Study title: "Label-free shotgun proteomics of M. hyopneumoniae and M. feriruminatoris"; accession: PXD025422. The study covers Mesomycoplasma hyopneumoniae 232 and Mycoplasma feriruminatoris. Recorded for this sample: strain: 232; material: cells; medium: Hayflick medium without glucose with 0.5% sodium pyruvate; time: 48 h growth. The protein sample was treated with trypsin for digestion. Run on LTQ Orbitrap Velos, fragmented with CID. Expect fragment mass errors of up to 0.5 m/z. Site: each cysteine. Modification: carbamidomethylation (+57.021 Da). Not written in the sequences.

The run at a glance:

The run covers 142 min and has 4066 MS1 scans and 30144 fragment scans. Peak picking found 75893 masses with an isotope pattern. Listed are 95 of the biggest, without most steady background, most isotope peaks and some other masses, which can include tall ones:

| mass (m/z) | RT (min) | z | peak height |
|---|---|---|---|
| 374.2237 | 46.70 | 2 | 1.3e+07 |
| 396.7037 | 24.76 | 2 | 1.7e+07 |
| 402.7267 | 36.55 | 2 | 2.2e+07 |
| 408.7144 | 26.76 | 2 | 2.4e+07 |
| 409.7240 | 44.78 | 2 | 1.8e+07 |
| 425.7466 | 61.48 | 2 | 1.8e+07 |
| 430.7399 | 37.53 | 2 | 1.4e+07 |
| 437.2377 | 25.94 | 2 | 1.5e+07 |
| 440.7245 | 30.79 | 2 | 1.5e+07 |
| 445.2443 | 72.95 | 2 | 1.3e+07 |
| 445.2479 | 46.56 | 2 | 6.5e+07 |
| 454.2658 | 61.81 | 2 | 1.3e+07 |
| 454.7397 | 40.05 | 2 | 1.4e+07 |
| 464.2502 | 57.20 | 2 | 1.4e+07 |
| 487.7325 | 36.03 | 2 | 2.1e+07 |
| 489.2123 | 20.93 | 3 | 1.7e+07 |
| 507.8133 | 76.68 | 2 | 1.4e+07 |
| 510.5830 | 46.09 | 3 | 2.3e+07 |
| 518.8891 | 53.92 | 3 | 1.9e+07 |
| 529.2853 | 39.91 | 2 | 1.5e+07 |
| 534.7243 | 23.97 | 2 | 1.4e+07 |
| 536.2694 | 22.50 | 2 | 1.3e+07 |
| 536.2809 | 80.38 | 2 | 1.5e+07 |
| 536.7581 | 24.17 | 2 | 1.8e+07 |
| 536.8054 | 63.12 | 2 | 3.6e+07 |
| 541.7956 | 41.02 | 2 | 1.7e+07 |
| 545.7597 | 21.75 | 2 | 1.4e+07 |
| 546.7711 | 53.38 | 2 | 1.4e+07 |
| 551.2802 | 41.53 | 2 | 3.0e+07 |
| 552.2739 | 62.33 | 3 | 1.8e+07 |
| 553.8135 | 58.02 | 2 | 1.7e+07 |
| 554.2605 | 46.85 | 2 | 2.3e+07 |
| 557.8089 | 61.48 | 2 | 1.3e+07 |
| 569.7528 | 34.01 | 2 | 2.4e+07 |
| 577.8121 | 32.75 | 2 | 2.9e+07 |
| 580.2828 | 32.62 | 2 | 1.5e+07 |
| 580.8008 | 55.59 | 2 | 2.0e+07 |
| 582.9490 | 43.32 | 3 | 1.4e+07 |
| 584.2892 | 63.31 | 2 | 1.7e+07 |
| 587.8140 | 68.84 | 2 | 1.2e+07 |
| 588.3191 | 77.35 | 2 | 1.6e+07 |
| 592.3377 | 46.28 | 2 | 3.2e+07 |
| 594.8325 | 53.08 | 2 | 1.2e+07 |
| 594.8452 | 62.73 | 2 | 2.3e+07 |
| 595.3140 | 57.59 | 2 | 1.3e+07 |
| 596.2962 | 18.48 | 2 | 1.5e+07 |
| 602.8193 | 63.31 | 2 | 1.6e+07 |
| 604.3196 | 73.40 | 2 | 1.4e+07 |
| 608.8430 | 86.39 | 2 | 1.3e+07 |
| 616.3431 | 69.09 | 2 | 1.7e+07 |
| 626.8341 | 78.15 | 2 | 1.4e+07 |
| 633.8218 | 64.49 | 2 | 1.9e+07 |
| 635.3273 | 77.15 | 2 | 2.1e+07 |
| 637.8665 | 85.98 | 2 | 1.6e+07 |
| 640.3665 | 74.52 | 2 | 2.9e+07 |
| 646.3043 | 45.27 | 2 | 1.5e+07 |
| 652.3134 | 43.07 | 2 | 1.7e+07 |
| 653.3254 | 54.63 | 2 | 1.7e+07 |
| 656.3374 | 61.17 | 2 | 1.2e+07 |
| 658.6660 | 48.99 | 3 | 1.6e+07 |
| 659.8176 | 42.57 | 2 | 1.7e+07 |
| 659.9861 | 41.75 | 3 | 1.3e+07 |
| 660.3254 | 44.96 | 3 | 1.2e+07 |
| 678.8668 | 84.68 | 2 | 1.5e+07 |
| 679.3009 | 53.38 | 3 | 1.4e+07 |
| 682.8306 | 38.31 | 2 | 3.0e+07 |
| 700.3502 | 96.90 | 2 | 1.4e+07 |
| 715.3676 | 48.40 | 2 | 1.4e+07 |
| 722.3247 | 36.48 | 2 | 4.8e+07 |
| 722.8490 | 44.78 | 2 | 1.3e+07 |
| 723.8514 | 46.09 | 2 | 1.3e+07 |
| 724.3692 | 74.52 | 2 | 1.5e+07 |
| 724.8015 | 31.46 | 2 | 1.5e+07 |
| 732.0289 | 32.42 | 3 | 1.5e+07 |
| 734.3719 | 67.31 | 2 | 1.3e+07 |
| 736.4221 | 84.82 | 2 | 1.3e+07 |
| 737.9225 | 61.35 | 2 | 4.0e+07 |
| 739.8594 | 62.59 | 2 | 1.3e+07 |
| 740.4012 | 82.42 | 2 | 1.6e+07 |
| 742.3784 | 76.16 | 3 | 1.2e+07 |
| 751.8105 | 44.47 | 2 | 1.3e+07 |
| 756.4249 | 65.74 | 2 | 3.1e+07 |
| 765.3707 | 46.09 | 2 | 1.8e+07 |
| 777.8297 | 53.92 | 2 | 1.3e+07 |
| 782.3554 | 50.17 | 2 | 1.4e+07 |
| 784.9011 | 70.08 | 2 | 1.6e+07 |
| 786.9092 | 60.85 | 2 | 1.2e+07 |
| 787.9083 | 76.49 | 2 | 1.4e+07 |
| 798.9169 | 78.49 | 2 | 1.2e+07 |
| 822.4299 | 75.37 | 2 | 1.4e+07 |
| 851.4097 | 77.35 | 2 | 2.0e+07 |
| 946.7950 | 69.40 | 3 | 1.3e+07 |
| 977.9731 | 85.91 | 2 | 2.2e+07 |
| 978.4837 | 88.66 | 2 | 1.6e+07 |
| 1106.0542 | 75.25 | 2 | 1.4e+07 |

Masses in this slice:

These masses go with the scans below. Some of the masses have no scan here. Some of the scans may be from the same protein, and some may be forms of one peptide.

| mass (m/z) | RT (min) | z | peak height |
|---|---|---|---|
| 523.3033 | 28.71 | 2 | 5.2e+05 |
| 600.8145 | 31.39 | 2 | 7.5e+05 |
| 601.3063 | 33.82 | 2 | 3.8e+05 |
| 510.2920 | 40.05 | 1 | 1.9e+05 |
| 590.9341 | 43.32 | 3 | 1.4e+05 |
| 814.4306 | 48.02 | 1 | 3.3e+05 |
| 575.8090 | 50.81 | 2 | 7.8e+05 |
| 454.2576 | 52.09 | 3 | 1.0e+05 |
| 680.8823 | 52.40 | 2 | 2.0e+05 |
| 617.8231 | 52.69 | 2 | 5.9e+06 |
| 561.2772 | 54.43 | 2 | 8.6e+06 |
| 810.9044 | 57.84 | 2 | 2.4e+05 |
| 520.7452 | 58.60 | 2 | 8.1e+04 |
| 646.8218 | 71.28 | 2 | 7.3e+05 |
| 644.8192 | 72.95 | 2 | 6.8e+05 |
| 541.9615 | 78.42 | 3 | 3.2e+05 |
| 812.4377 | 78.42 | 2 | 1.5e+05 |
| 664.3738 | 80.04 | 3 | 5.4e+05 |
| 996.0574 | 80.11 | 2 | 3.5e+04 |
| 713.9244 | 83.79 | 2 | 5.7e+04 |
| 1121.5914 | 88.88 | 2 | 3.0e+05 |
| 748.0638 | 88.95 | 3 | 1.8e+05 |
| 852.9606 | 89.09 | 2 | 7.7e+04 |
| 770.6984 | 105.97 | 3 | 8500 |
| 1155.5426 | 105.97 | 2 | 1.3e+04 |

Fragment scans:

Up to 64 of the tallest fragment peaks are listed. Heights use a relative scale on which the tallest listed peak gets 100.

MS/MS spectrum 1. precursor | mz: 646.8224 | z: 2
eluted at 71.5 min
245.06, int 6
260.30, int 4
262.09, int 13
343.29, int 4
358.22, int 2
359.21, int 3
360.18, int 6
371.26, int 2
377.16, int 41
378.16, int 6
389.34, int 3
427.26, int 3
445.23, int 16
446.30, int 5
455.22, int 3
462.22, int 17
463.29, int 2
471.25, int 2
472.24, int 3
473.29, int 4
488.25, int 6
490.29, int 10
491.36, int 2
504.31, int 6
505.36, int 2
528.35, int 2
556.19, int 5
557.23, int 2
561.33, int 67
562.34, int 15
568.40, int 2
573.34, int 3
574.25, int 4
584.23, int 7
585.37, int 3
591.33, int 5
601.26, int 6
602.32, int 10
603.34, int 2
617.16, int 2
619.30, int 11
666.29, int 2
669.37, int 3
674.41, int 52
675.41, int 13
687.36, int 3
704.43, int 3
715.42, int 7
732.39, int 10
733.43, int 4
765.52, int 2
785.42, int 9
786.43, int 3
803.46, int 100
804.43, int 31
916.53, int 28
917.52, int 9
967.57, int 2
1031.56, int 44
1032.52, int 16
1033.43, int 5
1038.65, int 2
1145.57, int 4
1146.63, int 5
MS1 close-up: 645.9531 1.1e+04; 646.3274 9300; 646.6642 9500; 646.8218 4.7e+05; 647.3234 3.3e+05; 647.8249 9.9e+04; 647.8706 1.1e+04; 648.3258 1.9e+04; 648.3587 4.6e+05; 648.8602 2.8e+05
Peak annotations: 245.06 = b2-17; 260.30 = y2; 262.09 = b2; 359.21 = b3-18; 360.18 = b3-17; 371.26 = y3-18; 377.16 = b3; 378.16 = b3 M+1; 389.34 = y3; 462.22 = a4; 472.24 = b4-18; 473.29 = b4-17; 490.29 = b4; 491.36 = b4 M+1; 504.31 = y4; 505.36 = y4 M+1; 561.33 = y5; 562.34 = y5 M+1; 573.34 = y10^2; 591.33 = a5; 601.26 = b5-18; 602.32 = b5-17; 603.34 = b5-17 M+1; 619.30 = b5; 674.41 = y6; 675.41 = y6 M+1; 704.43 = a6; 715.42 = b6-17; 732.39 = b6; 733.43 = b6 M+1; 785.42 = y7-18; 803.46 = y7; 804.43 = y7 M+1; 916.53 = y8; 917.52 = y8 M+1; 1031.56 = y9; 1032.52 = y9 M+1; 1033.43 = b9; 1145.57 = y10; 1146.63 = b10
Proposed sequence: FNDIEIGDELK (confidence 0.99)
Source protein: Translation initiation factor IF-2 (infB, Q5ZZV6, Mesomycoplasma hyopneumoniae)

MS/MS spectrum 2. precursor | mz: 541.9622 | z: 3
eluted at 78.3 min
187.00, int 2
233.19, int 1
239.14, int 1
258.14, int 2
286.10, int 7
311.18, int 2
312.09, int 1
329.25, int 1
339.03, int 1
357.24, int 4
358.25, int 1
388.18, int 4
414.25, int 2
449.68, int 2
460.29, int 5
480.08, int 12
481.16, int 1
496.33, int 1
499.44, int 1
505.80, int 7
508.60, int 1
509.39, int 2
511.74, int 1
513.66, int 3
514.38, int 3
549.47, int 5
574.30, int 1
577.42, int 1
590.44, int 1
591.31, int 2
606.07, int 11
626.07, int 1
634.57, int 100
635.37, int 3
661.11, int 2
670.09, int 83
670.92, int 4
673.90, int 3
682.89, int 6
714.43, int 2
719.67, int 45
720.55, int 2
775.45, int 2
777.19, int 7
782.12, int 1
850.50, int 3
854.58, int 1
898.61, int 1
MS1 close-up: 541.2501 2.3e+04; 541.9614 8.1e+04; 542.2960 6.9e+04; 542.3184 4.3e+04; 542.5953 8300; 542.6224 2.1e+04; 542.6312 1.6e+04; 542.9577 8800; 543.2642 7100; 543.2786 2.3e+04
Peak annotations: 286.10 = b3; 357.24 = b4; 358.25 = b4 M+1; 449.68 = y8^2; 480.08 = y14^3; 509.39 = b6-18; 513.66 = y9^2; 549.47 = y10^2; 606.07 = y11^2; 634.57 = y12^2; 670.09 = y13^2; 719.67 = y14^2; 777.19 = y15^2
Proposed sequence: ADVAGIAQALHSTIEK (confidence 0.99)
Source protein: Translation initiation factor IF-2 (infB, Q5ZZV6, Mesomycoplasma hyopneumoniae)

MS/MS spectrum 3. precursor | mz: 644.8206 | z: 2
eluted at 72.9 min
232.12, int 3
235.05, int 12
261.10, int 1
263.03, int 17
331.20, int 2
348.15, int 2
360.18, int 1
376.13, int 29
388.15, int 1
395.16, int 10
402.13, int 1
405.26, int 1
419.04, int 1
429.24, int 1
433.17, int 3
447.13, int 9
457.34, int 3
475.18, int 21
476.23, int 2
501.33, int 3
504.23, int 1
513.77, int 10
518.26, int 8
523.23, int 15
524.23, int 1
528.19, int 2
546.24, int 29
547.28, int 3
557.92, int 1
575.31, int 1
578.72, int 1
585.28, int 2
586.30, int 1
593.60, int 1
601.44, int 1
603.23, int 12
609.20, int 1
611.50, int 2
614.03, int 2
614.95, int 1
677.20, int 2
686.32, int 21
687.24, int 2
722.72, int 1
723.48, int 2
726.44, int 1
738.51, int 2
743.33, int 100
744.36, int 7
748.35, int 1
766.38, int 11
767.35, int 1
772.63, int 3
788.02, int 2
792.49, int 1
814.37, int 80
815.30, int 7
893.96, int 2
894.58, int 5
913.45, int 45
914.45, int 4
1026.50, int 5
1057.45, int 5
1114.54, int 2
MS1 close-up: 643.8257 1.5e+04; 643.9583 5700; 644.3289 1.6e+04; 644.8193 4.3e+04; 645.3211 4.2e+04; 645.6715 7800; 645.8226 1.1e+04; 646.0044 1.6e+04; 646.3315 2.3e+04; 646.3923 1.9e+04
Peak annotations: 232.12 = y2; 235.05 = a2; 263.03 = b2; 348.15 = a3; 376.13 = b3; 395.16 = y3; 447.13 = a4; 475.18 = b4; 476.23 = b4 M+1; 513.77 = y9^2; 518.26 = a5; 523.23 = y4; 524.23 = y4 M+1; 528.19 = b5-18; 546.24 = b5; 547.28 = b5 M+1; 603.23 = b6; 686.32 = y5; 687.24 = y5 M+1; 743.33 = y6; 744.36 = y6 M+1; 766.38 = b7; 767.35 = b7 M+1; 814.37 = y7; 815.30 = y7 M+1; 894.58 = b8; 913.45 = y8; 914.45 = y8 M+1; 1026.50 = y9; 1057.45 = b9
Proposed sequence: DFIVAGYQYGR (confidence 0.99)
Source protein: Translation initiation factor IF-2 (infB, Q5ZZV6, Mesomycoplasma hyopneumoniae)

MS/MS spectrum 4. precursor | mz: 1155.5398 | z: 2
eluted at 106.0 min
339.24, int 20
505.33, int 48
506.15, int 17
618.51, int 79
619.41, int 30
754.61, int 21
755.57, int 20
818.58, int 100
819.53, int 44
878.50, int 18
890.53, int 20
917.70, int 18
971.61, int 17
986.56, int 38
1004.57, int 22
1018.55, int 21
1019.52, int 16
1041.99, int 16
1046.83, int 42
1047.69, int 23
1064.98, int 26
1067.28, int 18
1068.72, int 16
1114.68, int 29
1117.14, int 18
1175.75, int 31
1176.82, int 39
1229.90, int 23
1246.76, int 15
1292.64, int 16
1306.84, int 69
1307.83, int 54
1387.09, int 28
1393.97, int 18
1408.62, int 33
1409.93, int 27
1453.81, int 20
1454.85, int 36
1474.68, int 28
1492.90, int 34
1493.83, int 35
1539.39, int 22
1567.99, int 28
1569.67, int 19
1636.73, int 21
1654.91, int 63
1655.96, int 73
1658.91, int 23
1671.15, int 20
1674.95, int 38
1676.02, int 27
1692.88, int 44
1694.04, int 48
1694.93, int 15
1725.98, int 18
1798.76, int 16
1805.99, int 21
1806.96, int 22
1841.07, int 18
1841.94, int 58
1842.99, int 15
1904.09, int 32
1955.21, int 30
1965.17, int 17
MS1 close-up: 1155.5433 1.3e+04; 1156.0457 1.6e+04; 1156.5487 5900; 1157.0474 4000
Peak annotations: 339.24 = b3-18; 505.33 = y4; 506.15 = y4 M+1; 618.51 = y5; 619.41 = y5 M+1; 818.58 = y7; 819.53 = y7 M+1; 917.70 = y8; 986.56 = b9-18; 1004.57 = b9; 1041.99 = y18^2; 1046.83 = y9; 1047.69 = y9 M+1; 1175.75 = y10; 1246.76 = b11-18; 1306.84 = y11; 1307.83 = y11 M+1; 1393.97 = b12; 1453.81 = y12; 1474.68 = b13-18; 1492.90 = b13; 1493.83 = b13 M+1; 1567.99 = y13; 1654.91 = y14; 1655.96 = y14 M+1; 1674.95 = b15-18; 1676.02 = b15-18 M+1; 1692.88 = b15; 1694.04 = b15 M+1; 1725.98 = y15; 1805.99 = b16; 1806.96 = b16 M+1; 1841.07 = y16
Proposed sequence: EVQIDASNFMEEVSILDQDK (confidence 0.99)
Source protein: Translation initiation factor IF-2 (infB, Q5ZZV6, Mesomycoplasma hyopneumoniae)

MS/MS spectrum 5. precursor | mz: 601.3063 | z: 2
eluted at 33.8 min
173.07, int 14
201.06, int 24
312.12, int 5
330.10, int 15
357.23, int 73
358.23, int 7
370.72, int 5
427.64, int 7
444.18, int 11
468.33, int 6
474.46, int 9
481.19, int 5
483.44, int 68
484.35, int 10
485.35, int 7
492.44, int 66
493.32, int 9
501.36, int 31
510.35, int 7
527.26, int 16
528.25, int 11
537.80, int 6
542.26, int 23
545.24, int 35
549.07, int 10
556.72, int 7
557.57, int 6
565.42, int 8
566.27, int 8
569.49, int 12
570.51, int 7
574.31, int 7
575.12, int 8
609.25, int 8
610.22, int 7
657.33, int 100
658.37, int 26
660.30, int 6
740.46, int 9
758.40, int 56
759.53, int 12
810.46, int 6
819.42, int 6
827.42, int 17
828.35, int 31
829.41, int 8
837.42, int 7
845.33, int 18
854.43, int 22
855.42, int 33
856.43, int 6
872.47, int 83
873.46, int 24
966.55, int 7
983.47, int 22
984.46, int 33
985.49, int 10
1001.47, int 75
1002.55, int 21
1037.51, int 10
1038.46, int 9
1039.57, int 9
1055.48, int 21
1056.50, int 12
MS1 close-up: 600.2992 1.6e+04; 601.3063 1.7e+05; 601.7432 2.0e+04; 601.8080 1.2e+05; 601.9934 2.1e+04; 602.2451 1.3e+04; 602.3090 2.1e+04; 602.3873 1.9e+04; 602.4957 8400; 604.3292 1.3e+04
Peak annotations: 173.07 = a2; 201.06 = b2; 312.12 = b3-18; 330.10 = b3; 357.23 = y3; 358.23 = y3 M+1; 370.72 = y7-18^2; 444.18 = b4; 468.33 = y4-17; 501.36 = y9^2; 527.26 = b5-18; 542.26 = y5; 545.24 = b5; 657.33 = y6; 658.37 = y6 M+1; 660.30 = b6; 740.46 = y7-18; 758.40 = y7; 759.53 = y7 M+1; 827.42 = b8-18; 828.35 = b8-17; 829.41 = b8-17 M+1; 845.33 = b8; 854.43 = y8-18; 855.42 = y8-17; 856.43 = y8-17 M+1; 872.47 = y8; 873.46 = y8 M+1; 983.47 = y9-18; 984.46 = y9-17; 985.49 = y9-17 M+1; 1001.47 = y9; 1002.55 = y9 M+1; 1037.51 = b10-18; 1055.48 = b10; 1056.50 = b10 M+1
Proposed sequence: SLENTN[+0.9840]GQPIK (confidence 0.99)
Source protein: Translation initiation factor IF-2 (infB, Q5ZZV6, Mesomycoplasma hyopneumoniae)

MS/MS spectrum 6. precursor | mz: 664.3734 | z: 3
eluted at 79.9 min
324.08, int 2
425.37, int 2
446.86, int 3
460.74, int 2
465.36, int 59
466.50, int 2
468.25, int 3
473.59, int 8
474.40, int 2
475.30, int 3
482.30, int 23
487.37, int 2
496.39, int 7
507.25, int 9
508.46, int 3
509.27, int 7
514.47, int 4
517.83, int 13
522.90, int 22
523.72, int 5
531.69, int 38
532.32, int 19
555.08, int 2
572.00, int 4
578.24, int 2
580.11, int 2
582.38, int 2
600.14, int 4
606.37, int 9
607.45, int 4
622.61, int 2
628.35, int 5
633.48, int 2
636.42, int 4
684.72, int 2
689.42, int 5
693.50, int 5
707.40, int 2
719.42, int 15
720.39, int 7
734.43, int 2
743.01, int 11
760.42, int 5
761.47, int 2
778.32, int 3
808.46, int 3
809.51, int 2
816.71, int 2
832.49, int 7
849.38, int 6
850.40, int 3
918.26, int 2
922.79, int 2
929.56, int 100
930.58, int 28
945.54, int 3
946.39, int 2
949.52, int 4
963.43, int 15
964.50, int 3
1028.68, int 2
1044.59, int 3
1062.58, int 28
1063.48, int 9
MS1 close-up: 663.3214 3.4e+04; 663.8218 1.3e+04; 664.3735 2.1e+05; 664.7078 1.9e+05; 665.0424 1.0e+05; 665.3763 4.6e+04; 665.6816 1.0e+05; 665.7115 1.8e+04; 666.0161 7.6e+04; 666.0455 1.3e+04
Peak annotations: 425.37 = b9^2; 465.36 = y8^2; 482.30 = b10^2; 507.25 = y4; 522.90 = b11-18^2; 531.69 = b11^2; 606.37 = y5; 636.42 = b6; 693.50 = b14^2; 707.40 = b7; 719.42 = y6; 720.39 = y6 M+1; 743.01 = b15^2; 778.32 = b8; 832.49 = y7; 849.38 = b9; 850.40 = b9 M+1; 929.56 = y8; 930.58 = y8 M+1; 963.43 = b10; 964.50 = b10 M+1; 1028.68 = y9; 1062.58 = b11; 1063.48 = b11 M+1
Proposed sequence: EAINHAAAANVPIIVFVNK (confidence 0.99)
Source protein: Translation initiation factor IF-2 (infB, Q5ZZV6, Mesomycoplasma hyopneumoniae)

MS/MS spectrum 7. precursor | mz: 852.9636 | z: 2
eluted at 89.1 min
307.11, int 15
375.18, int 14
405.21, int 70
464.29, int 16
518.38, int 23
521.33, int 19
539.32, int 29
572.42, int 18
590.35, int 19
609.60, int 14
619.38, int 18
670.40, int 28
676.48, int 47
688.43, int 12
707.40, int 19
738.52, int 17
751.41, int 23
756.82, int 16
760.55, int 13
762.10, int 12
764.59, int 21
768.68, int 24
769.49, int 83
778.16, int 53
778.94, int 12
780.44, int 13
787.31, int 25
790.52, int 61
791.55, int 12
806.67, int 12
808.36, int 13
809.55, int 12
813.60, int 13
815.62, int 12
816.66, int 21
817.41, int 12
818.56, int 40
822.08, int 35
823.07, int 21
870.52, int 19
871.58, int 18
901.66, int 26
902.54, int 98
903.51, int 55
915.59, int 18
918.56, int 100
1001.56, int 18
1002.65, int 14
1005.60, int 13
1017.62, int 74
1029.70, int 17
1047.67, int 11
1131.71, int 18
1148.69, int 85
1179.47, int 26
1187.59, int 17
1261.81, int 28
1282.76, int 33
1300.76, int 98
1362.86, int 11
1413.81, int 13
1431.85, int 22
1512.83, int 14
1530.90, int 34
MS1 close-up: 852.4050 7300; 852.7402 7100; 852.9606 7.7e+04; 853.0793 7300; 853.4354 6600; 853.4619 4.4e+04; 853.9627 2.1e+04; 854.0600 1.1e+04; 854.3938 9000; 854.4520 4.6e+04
Peak annotations: 405.21 = y3; 518.38 = y4; 539.32 = b6-18; 619.38 = y5; 670.40 = b7-18; 676.48 = y6; 688.43 = b7; 769.49 = b8-18; 790.52 = y7; 791.55 = y7 M+1; 915.59 = b9; 918.56 = y8; 1017.62 = y9; 1029.70 = b10; 1148.69 = y10; 1187.59 = b12; 1261.81 = y11; 1282.76 = b13-18; 1300.76 = b13; 1362.86 = y12; 1413.81 = b14-18; 1431.85 = b14; 1512.83 = b15-18; 1530.90 = b15
Proposed sequence: GTIATLMVQNGTLMVR (confidence 0.99)
Source protein: Translation initiation factor IF-2 (infB, Q5ZZV6, Mesomycoplasma hyopneumoniae)

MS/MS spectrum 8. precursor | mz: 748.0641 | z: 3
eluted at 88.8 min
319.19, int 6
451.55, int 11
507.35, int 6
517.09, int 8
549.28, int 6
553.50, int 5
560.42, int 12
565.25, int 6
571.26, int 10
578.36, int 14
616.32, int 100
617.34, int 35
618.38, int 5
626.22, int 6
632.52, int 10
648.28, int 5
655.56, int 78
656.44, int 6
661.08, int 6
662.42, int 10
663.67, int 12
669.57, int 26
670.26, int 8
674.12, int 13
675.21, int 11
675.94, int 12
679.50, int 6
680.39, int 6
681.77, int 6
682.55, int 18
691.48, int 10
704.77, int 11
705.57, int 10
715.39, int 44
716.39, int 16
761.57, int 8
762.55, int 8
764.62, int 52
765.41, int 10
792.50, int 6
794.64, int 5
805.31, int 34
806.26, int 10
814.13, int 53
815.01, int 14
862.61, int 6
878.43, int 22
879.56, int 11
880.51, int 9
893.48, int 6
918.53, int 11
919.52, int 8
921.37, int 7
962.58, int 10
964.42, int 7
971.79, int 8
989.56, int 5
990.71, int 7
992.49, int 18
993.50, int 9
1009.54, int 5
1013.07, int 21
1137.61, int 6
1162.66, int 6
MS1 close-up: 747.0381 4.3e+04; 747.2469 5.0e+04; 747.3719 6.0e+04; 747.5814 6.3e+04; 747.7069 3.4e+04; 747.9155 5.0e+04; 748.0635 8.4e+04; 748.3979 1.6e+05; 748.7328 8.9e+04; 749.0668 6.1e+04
Peak annotations: 319.19 = y3; 560.42 = b12-18^2; 571.26 = b6; 616.32 = y6; 617.34 = y6 M+1; 632.52 = y12^2; 674.12 = b14-18^2; 715.39 = y7; 716.39 = y7 M+1; 764.62 = b15^2; 805.31 = b16-18^2; 814.13 = b16^2; 878.43 = y8; 879.56 = y8 M+1; 962.58 = b19^2; 992.49 = y9; 993.50 = y9 M+1; 1137.61 = b12; 1162.66 = y11
Proposed sequence: FAPPGTPVIVTGLNYVPEAGDK (confidence 0.99)
Source protein: Translation initiation factor IF-2 (infB, Q5ZZV6, Mesomycoplasma hyopneumoniae)

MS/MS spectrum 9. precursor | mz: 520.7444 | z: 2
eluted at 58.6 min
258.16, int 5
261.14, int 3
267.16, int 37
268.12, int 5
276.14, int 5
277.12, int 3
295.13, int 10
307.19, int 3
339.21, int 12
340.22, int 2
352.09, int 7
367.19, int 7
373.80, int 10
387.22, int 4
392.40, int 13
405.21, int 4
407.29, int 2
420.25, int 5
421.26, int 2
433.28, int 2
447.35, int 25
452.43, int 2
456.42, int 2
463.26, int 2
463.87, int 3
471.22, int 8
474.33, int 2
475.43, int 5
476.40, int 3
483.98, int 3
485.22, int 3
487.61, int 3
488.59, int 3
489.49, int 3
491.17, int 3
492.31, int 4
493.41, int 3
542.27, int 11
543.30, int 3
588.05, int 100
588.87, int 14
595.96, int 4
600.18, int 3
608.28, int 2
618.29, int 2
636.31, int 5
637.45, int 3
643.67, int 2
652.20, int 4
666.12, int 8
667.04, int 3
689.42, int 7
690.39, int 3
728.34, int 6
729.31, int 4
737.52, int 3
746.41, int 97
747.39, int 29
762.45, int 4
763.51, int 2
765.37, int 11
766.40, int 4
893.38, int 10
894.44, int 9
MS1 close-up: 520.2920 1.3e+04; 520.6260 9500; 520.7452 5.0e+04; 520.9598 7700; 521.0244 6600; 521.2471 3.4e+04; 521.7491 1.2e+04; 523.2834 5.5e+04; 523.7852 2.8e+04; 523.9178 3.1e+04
Peak annotations: 258.16 = y2-18; 267.16 = a2; 276.14 = y2; 295.13 = b2; 352.09 = b3; 373.80 = y6^2; 387.22 = y3-18; 405.21 = y3; 447.35 = y7^2; 471.22 = a4; 542.27 = y4; 543.30 = y4 M+1; 618.29 = b5-18; 636.31 = b5; 689.42 = y5; 690.39 = y5 M+1; 728.34 = y6-18; 746.41 = y6; 765.37 = b6; 766.40 = b6 M+1; 893.38 = y7
Proposed sequence: FFGFHEEK (confidence 0.99)
Source protein: Translation initiation factor IF-2 (infB, Q5ZZV6, Mesomycoplasma hyopneumoniae)

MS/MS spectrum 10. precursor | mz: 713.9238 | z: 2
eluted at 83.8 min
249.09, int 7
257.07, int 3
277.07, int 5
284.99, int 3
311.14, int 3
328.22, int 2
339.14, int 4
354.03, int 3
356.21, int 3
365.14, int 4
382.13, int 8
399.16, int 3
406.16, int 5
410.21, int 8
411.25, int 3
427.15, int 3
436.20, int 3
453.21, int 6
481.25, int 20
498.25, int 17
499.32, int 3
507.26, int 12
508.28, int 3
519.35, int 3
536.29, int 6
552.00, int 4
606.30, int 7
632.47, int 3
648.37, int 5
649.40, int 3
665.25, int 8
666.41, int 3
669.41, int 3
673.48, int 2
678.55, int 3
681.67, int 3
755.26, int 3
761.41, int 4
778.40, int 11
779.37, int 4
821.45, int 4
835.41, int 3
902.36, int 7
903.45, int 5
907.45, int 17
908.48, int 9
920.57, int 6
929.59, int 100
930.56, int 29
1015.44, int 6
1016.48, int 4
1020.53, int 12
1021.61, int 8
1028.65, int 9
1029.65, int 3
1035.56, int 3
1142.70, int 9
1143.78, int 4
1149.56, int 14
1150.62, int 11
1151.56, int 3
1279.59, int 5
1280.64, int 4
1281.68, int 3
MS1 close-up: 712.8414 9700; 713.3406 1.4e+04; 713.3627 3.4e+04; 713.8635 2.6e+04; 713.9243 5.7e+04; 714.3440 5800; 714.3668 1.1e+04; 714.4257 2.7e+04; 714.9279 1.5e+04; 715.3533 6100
Relative to scan 6, the neutral mass is about 564.27 Da lighter. The peaks in common include that scan's y4, y5, y8 and y9. Moved by the same mass: that scan's b10 to 399.16 (b5 here), b11 to 498.25 (b6 here).
Peak annotations: 257.07 = a4; 382.13 = b5-17; 399.16 = b5; 481.25 = b6-17; 498.25 = b6; 499.32 = b6 M+1; 507.26 = y4; 508.28 = y4 M+1; 606.30 = y5; 678.55 = y13^2; 821.45 = b9; 920.57 = b10; 929.59 = y8; 930.56 = y8 M+1; 1028.65 = y9; 1029.65 = y9 M+1; 1142.70 = y10; 1143.78 = y10 M+1; 1149.56 = b12-17; 1150.62 = b12-17 M+1
Proposed sequence: AAAANVPIIVFVNK (confidence 0.99)
Source protein: Translation initiation factor IF-2 (infB, Q5ZZV6, Mesomycoplasma hyopneumoniae)

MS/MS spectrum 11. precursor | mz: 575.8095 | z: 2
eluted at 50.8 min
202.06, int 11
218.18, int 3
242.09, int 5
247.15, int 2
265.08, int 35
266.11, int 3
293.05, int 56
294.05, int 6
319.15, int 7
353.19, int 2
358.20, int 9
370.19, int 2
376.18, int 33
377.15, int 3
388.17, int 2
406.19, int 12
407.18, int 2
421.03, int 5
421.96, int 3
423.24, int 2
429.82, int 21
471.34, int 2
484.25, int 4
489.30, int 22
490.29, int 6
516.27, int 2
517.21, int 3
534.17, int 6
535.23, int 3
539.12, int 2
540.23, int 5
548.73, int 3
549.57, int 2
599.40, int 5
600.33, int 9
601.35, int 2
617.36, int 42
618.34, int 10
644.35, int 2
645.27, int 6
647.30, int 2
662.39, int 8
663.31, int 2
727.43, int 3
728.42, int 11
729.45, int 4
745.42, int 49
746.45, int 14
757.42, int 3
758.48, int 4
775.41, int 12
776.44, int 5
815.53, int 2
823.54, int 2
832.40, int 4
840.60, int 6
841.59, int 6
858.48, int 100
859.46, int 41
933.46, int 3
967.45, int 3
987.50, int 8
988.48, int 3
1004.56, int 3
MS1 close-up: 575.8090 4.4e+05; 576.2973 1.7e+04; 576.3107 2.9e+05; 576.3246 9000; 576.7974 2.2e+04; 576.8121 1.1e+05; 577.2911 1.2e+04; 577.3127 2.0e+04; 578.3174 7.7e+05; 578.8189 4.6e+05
Peak annotations: 218.18 = y2; 265.08 = a2; 293.05 = b2; 319.15 = y3; 358.20 = y4-18; 376.18 = y4; 377.15 = y4 M+1; 388.17 = b3-18; 406.19 = b3; 407.18 = b3 M+1; 429.82 = y8^2; 471.34 = y5-18; 489.30 = y5; 490.29 = y5 M+1; 516.27 = b4-18; 517.21 = b4-17; 534.17 = b4; 599.40 = y6-18; 600.33 = y6-17; 601.35 = y6-17 M+1; 617.36 = y6; 618.34 = y6 M+1; 644.35 = b5-18; 645.27 = b5-17; 662.39 = b5; 663.31 = b5 M+1; 727.43 = y7-18; 728.42 = y7-17; 729.45 = y7-17 M+1; 745.42 = y7; 746.45 = y7 M+1; 757.42 = b6-18; 775.41 = b6; 776.44 = b6 M+1; 832.40 = b7; 858.48 = y8; 859.46 = y8 M+1; 933.46 = b8; 1004.56 = b9
Proposed sequence: YELQQIGTAK (confidence 0.99)
Source protein: Translation initiation factor IF-2 (infB, Q5ZZV6, Mesomycoplasma hyopneumoniae)

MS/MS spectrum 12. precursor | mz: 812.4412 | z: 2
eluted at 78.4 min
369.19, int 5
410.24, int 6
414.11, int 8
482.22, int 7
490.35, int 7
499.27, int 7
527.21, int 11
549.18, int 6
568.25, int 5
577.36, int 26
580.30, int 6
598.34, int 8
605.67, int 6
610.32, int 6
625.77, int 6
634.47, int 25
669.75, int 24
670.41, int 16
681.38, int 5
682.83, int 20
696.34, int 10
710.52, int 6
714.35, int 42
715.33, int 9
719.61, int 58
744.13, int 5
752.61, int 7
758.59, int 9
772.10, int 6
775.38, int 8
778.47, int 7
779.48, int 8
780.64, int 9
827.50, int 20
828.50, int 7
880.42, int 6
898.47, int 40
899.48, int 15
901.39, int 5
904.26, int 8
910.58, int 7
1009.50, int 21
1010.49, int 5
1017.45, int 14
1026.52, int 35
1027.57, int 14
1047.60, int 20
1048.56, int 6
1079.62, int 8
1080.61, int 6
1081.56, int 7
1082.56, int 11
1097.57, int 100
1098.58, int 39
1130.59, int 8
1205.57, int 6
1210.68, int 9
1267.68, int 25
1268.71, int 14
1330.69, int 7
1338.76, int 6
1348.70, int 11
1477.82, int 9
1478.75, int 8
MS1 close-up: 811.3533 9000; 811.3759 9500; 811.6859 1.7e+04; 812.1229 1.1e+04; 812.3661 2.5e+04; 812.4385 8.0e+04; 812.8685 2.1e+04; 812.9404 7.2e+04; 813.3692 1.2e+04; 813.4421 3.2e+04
The same neutral mass as scan 2, at another charge and at about the same time. The peaks in common include that scan's y10^2, y12^2, y13^2 and y14^2.
Peak annotations: 414.11 = b5; 490.35 = y4; 499.27 = a6; 527.21 = b6; 549.18 = y10^2; 577.36 = y5; 580.30 = b7-18; 598.34 = b7; 634.47 = y12^2; 669.75 = y13^2; 696.34 = y6-18; 714.35 = y6; 715.33 = y6 M+1; 719.61 = y14^2; 779.48 = b9-18; 827.50 = y7; 828.50 = y7 M+1; 880.42 = y8-18; 898.47 = y8; 899.48 = y8 M+1; 910.58 = b10; 1009.50 = y9-17; 1010.49 = y9-17 M+1; 1026.52 = y9; 1027.57 = y9 M+1; 1047.60 = b11; 1048.56 = b11 M+1; 1079.62 = y10-18; 1097.57 = y10; 1098.58 = y10 M+1; 1210.68 = y11; 1267.68 = y12; 1268.71 = y12 M+1; 1330.69 = b14-18; 1338.76 = y13; 1348.70 = b14; 1477.82 = b15; 1478.75 = b15 M+1
Proposed sequence: ADVAGIAQALHSTIEK (confidence 0.99)
Source protein: Translation initiation factor IF-2 (infB, Q5ZZV6, Mesomycoplasma hyopneumoniae)

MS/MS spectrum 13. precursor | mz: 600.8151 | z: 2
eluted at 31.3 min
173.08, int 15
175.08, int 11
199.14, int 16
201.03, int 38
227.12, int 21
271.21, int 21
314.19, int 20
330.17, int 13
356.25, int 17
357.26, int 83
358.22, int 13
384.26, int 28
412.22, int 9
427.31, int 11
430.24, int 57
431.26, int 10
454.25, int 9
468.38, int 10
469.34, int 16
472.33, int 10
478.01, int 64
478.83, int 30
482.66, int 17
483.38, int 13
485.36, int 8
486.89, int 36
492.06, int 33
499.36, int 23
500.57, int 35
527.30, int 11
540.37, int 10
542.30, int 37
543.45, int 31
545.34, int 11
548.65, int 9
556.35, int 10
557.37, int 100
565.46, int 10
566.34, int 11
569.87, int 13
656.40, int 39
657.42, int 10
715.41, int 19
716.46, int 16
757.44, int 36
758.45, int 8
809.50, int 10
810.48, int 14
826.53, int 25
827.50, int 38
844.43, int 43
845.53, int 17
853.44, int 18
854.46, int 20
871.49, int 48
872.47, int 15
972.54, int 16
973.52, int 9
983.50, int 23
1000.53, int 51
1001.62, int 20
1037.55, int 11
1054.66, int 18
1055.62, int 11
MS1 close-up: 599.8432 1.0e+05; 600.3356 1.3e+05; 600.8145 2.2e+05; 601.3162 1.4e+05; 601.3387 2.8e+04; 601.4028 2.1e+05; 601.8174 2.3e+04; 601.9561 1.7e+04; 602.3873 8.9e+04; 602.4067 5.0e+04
Relative to scan 5, this peptide measures about 0.98 Da lighter. Shared peaks include that scan's b2, b3, b5, y3 and y5.
Peak annotations: 173.08 = a2; 201.03 = b2; 330.17 = b3; 357.26 = y3; 358.22 = y3 M+1; 485.36 = y4; 527.30 = b5-18; 542.30 = y5; 545.34 = b5; 557.37 = y10^2; 656.40 = y6; 657.42 = y6 M+1; 757.44 = y7; 758.45 = y7 M+1; 844.43 = b8; 845.53 = b8 M+1; 853.44 = y8-18; 854.46 = y8-17; 871.49 = y8; 872.47 = y8 M+1; 983.50 = y9-17; 1000.53 = y9; 1001.62 = y9 M+1; 1037.55 = b10-17; 1054.66 = b10; 1055.62 = b10 M+1
Proposed sequence: SLENTNGQPIK (confidence 0.99)
Source protein: Translation initiation factor IF-2 (infB, Q5ZZV6, Mesomycoplasma hyopneumoniae)

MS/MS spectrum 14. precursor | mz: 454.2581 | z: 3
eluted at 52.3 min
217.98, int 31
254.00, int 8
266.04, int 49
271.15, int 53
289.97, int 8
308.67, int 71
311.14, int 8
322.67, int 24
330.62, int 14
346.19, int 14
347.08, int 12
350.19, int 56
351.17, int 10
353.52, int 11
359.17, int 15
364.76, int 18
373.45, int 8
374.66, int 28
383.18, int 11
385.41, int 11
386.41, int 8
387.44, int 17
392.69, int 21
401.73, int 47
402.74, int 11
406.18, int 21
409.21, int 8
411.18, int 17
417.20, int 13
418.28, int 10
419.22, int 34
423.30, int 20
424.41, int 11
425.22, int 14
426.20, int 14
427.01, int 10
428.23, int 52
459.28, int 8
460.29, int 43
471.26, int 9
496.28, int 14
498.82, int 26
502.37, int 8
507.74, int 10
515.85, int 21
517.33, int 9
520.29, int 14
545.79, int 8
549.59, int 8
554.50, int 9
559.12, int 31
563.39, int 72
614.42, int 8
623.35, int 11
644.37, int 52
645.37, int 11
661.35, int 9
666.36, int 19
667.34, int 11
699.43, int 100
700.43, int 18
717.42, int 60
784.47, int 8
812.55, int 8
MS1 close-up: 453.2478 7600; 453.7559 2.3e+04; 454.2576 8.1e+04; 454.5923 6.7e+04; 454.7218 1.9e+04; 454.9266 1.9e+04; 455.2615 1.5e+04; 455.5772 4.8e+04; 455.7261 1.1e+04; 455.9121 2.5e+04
Peak annotations: 217.98 = y2 or b3^2; 266.04 = b4^2; 271.15 = b2; 330.62 = y6^2; 359.17 = y7^2; 401.73 = b7^2; 406.18 = a3; 417.20 = b3-17; 460.29 = y4; 507.74 = b9^2; 545.79 = y10^2; 563.39 = b10-18^2; 644.37 = b5; 645.37 = b5 M+1; 717.42 = y7; 812.55 = y8-18
Proposed sequence: NRYPIGTVIEAK (confidence 0.99)
Source protein: Translation initiation factor IF-2 (infB, Q5ZZV6, Mesomycoplasma hyopneumoniae)

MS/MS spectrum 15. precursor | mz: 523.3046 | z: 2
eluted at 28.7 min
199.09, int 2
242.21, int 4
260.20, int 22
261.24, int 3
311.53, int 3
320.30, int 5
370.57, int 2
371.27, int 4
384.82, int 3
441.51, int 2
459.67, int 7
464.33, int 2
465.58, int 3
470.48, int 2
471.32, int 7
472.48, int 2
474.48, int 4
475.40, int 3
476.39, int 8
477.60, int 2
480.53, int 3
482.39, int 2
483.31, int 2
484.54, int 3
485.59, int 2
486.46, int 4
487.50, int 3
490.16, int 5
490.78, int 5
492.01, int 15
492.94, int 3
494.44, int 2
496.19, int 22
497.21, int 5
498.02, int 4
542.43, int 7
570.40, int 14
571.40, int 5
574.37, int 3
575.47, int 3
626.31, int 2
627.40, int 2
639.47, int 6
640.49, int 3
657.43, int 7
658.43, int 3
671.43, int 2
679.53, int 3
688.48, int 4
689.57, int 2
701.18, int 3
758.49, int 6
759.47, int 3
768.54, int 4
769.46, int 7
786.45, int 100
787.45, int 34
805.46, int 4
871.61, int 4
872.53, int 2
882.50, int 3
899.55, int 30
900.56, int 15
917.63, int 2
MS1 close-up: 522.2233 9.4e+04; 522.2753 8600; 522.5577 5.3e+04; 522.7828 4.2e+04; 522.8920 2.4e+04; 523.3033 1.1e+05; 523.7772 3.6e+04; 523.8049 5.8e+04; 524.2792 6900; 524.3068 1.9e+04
Peak annotations: 260.20 = y2; 371.27 = y3-18; 471.32 = b4; 472.48 = b4 M+1; 476.39 = y4; 542.43 = a5; 570.40 = b5; 571.40 = b5 M+1; 639.47 = b6-18; 657.43 = b6; 658.43 = b6 M+1; 671.43 = y6-18; 768.54 = b7-18; 769.46 = b7-17; 786.45 = b7; 787.45 = b7 M+1; 882.50 = b8-17; 899.55 = b8; 900.56 = b8 M+1
Proposed sequence: RISNVSEIK (confidence 0.99)
Source protein: Translation initiation factor IF-2 (infB, Q5ZZV6, Mesomycoplasma hyopneumoniae)

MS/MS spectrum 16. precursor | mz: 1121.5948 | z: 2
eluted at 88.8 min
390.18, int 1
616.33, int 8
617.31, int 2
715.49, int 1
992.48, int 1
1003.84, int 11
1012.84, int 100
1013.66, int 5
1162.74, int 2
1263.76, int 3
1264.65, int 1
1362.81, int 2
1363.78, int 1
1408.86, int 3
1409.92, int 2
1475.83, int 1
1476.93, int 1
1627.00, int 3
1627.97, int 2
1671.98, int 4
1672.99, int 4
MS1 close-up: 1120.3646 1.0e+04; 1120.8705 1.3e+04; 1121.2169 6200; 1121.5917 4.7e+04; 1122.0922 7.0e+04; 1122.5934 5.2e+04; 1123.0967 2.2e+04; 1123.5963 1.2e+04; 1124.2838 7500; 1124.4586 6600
The same neutral mass as scan 8, at another charge and at about the same time. Shared peaks include that scan's y6, y7 and y9.
Peak annotations: 616.33 = y6; 617.31 = y6 M+1; 715.49 = y7; 992.48 = y9; 1003.84 = y20-18^2; 1012.84 = y20^2; 1263.76 = y12; 1264.65 = y12 M+1; 1362.81 = y13; 1363.78 = y13 M+1; 1475.83 = y14; 1476.93 = y14 M+1; 1627.00 = b16; 1627.97 = b16 M+1; 1671.98 = y16; 1672.99 = y16 M+1
Proposed sequence: FAPPGTPVIVTGLNYVPEAGDK (confidence 0.90)
Source protein: Translation initiation factor IF-2 (infB, Q5ZZV6, Mesomycoplasma hyopneumoniae)

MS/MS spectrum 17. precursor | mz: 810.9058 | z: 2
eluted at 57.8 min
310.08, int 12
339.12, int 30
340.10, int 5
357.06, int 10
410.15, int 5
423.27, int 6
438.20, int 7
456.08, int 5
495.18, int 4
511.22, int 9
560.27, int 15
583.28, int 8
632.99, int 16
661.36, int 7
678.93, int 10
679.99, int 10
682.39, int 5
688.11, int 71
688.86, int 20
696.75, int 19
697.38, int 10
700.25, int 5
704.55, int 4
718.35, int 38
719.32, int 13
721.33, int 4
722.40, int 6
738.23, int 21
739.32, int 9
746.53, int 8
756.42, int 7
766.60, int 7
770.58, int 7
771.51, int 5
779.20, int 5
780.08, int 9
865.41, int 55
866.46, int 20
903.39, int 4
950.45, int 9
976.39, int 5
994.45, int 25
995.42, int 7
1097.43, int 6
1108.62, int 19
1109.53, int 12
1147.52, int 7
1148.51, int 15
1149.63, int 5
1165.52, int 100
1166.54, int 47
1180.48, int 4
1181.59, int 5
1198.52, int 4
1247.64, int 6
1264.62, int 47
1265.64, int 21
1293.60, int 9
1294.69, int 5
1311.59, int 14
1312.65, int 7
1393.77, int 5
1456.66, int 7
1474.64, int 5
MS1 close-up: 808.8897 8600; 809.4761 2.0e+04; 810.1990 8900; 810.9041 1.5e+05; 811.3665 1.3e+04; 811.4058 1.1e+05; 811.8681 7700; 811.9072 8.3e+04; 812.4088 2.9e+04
Peak annotations: 310.08 = y2; 339.12 = b3-18; 357.06 = b3; 423.27 = y3; 438.20 = b4-18; 456.08 = b4; 495.18 = b5-18; 560.27 = y4; 583.28 = y10^2; 632.99 = y11^2; 661.36 = y5; 696.75 = y12^2; 700.25 = y6-18; 718.35 = y6; 719.32 = y6 M+1; 738.23 = b7-18; 746.53 = y13^2; 756.42 = b7; 865.41 = y7; 866.46 = y7 M+1; 903.39 = b8; 976.39 = y8-18; 994.45 = y8; 995.42 = y8 M+1; 1108.62 = y9; 1109.53 = y9 M+1; 1147.52 = y10-18; 1148.51 = y10-17; 1149.63 = y10-17 M+1; 1165.52 = y10; 1166.54 = y10 M+1; 1180.48 = b11-18; 1181.59 = b11-17; 1198.52 = b11; 1247.64 = y11-17; 1264.62 = y11; 1265.64 = y11 M+1; 1293.60 = b12-18; 1311.59 = b12; 1312.65 = b12 M+1; 1456.66 = b13-18; 1474.64 = b13
Proposed sequence: EVQVGNEFGTHIYK (confidence 0.99)
Source protein: Translation initiation factor IF-2 (infB, Q5ZZV6, Mesomycoplasma hyopneumoniae)

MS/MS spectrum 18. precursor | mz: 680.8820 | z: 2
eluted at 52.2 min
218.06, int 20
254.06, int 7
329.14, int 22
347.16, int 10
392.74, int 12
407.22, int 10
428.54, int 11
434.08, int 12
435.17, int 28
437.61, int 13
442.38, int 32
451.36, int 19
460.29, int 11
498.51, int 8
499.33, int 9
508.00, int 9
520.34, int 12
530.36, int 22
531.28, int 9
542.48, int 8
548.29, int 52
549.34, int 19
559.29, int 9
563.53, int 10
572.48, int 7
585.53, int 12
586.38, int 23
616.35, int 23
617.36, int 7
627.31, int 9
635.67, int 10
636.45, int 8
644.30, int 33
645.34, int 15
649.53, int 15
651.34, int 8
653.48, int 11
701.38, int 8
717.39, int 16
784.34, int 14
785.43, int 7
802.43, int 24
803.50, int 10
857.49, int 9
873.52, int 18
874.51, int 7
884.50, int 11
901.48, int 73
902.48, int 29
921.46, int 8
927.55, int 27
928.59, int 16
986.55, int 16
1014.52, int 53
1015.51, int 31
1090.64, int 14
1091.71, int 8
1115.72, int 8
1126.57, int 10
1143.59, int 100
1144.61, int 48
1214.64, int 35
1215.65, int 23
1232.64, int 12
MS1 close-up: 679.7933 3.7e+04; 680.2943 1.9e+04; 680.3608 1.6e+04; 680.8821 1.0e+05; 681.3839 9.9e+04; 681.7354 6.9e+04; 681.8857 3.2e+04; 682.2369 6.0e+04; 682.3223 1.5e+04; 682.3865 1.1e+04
Same neutral mass as scan 14, in a different charge state and at about the same time. Recurring here: scan 14's b5, y4 and y7.
Peak annotations: 218.06 = y2; 254.06 = b2-17; 329.14 = y3-18; 347.16 = y3; 434.08 = b3; 451.36 = b8^2; 460.29 = y4; 531.28 = b4; 559.29 = y5; 572.48 = b10^2; 616.35 = a5; 627.31 = b5-17; 644.30 = b5; 645.34 = b5 M+1; 701.38 = b6; 717.39 = y7; 784.34 = b7-18; 802.43 = b7; 803.50 = b7 M+1; 873.52 = a8; 884.50 = b8-17; 901.48 = b8; 902.48 = b8 M+1; 927.55 = y9; 928.59 = y9 M+1; 986.55 = a9; 1014.52 = b9; 1015.51 = b9 M+1; 1090.64 = y10; 1091.71 = y10 M+1; 1126.57 = b10-17; 1143.59 = b10; 1144.61 = b10 M+1; 1214.64 = b11; 1215.65 = b11 M+1
Proposed sequence: NRYPIGTVIEAK (confidence 0.99)
Source protein: Translation initiation factor IF-2 (infB, Q5ZZV6, Mesomycoplasma hyopneumoniae)

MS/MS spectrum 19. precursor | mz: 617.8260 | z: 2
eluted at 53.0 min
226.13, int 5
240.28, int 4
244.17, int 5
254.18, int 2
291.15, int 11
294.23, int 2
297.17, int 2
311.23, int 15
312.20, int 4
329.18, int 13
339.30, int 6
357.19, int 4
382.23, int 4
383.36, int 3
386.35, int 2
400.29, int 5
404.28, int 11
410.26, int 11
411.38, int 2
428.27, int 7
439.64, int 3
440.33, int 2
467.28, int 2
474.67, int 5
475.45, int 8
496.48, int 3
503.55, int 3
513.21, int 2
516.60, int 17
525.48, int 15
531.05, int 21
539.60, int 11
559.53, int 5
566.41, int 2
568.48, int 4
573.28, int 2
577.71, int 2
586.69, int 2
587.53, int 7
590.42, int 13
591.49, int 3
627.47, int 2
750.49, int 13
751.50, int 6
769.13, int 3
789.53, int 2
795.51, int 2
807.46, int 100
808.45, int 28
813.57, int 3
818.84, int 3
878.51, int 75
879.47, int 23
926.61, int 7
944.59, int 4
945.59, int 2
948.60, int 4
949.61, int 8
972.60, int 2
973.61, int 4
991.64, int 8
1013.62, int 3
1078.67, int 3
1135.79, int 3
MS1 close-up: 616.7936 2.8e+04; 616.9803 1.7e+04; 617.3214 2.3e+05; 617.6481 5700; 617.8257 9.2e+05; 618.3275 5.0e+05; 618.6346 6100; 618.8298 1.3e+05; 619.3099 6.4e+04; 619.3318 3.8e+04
Peak annotations: 226.13 = b3-18; 244.17 = b3; 291.15 = y3; 329.18 = a4; 339.30 = b4-18; 357.19 = b4; 386.35 = y4-18; 400.29 = a5; 404.28 = y4; 410.26 = b5-18; 411.38 = b5-18 M+1; 428.27 = b5; 467.28 = b6-18; 531.05 = y11-18^2; 568.48 = y12^2; 573.28 = y6-17; 590.42 = y6; 591.49 = y6 M+1; 627.47 = b7-18; 750.49 = y7; 751.50 = y7 M+1; 789.53 = y8-18; 807.46 = y8; 808.45 = y8 M+1; 878.51 = y9; 879.47 = y9 M+1; 926.61 = b10-18; 944.59 = b10; 945.59 = b10 M+1; 973.61 = y10-18; 991.64 = y10; 1013.62 = b11-18; 1078.67 = y11
Proposed sequence: VGSIAGCSVLSGK (confidence 0.99)
Source protein: Translation initiation factor IF-2 (infB, Q5ZZV6, Mesomycoplasma hyopneumoniae)

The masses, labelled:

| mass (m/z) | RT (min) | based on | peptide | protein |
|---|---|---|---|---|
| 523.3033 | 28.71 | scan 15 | RISNVSEIK | infB |
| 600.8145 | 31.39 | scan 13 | SLENTNGQPIK | infB |
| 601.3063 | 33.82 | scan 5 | SLENTN[+0.9840]GQPIK | infB |
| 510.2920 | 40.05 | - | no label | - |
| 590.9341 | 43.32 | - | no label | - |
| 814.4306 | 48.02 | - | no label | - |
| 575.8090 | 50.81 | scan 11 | YELQQIGTAK | infB |
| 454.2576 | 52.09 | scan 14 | NRYPIGTVIEAK | infB |
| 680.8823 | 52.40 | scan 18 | NRYPIGTVIEAK | infB |
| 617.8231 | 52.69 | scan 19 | VGSIAGCSVLSGK | infB |
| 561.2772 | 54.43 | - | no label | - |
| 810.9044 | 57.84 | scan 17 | EVQVGNEFGTHIYK | infB |
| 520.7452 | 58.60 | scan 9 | FFGFHEEK | infB |
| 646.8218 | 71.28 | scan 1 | FNDIEIGDELK | infB |
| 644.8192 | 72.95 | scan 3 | DFIVAGYQYGR | infB |
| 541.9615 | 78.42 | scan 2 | ADVAGIAQALHSTIEK | infB |
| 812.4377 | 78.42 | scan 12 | ADVAGIAQALHSTIEK | infB |
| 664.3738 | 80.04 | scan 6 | EAINHAAAANVPIIVFVNK | infB |
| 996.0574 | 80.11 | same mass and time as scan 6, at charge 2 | EAINHAAAANVPIIVFVNK | infB |
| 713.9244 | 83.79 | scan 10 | AAAANVPIIVFVNK | infB |
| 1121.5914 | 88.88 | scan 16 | FAPPGTPVIVTGLNYVPEAGDK | infB |
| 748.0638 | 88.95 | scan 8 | FAPPGTPVIVTGLNYVPEAGDK | infB |
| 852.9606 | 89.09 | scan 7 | GTIATLMVQNGTLMVR | infB |
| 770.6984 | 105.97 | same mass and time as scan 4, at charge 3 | EVQIDASNFMEEVSILDQDK | infB |
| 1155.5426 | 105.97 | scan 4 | EVQIDASNFMEEVSILDQDK | infB |

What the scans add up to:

- Scans 1, 2, 3, 4, 5, 6, 7, 8, 9, 10, 11, 12, 13, 14, 15, 16, 17, 18 and 19: 15 peptides of Translation initiation factor IF-2 (infB, Q5ZZV6, Mesomycoplasma hyopneumoniae). These scans cover residues 7-15, 88-107, 203-221, 284-295, 301-327, 330-370, 407-422, 502-511, 521-533 and 566-590 of its 599 residues.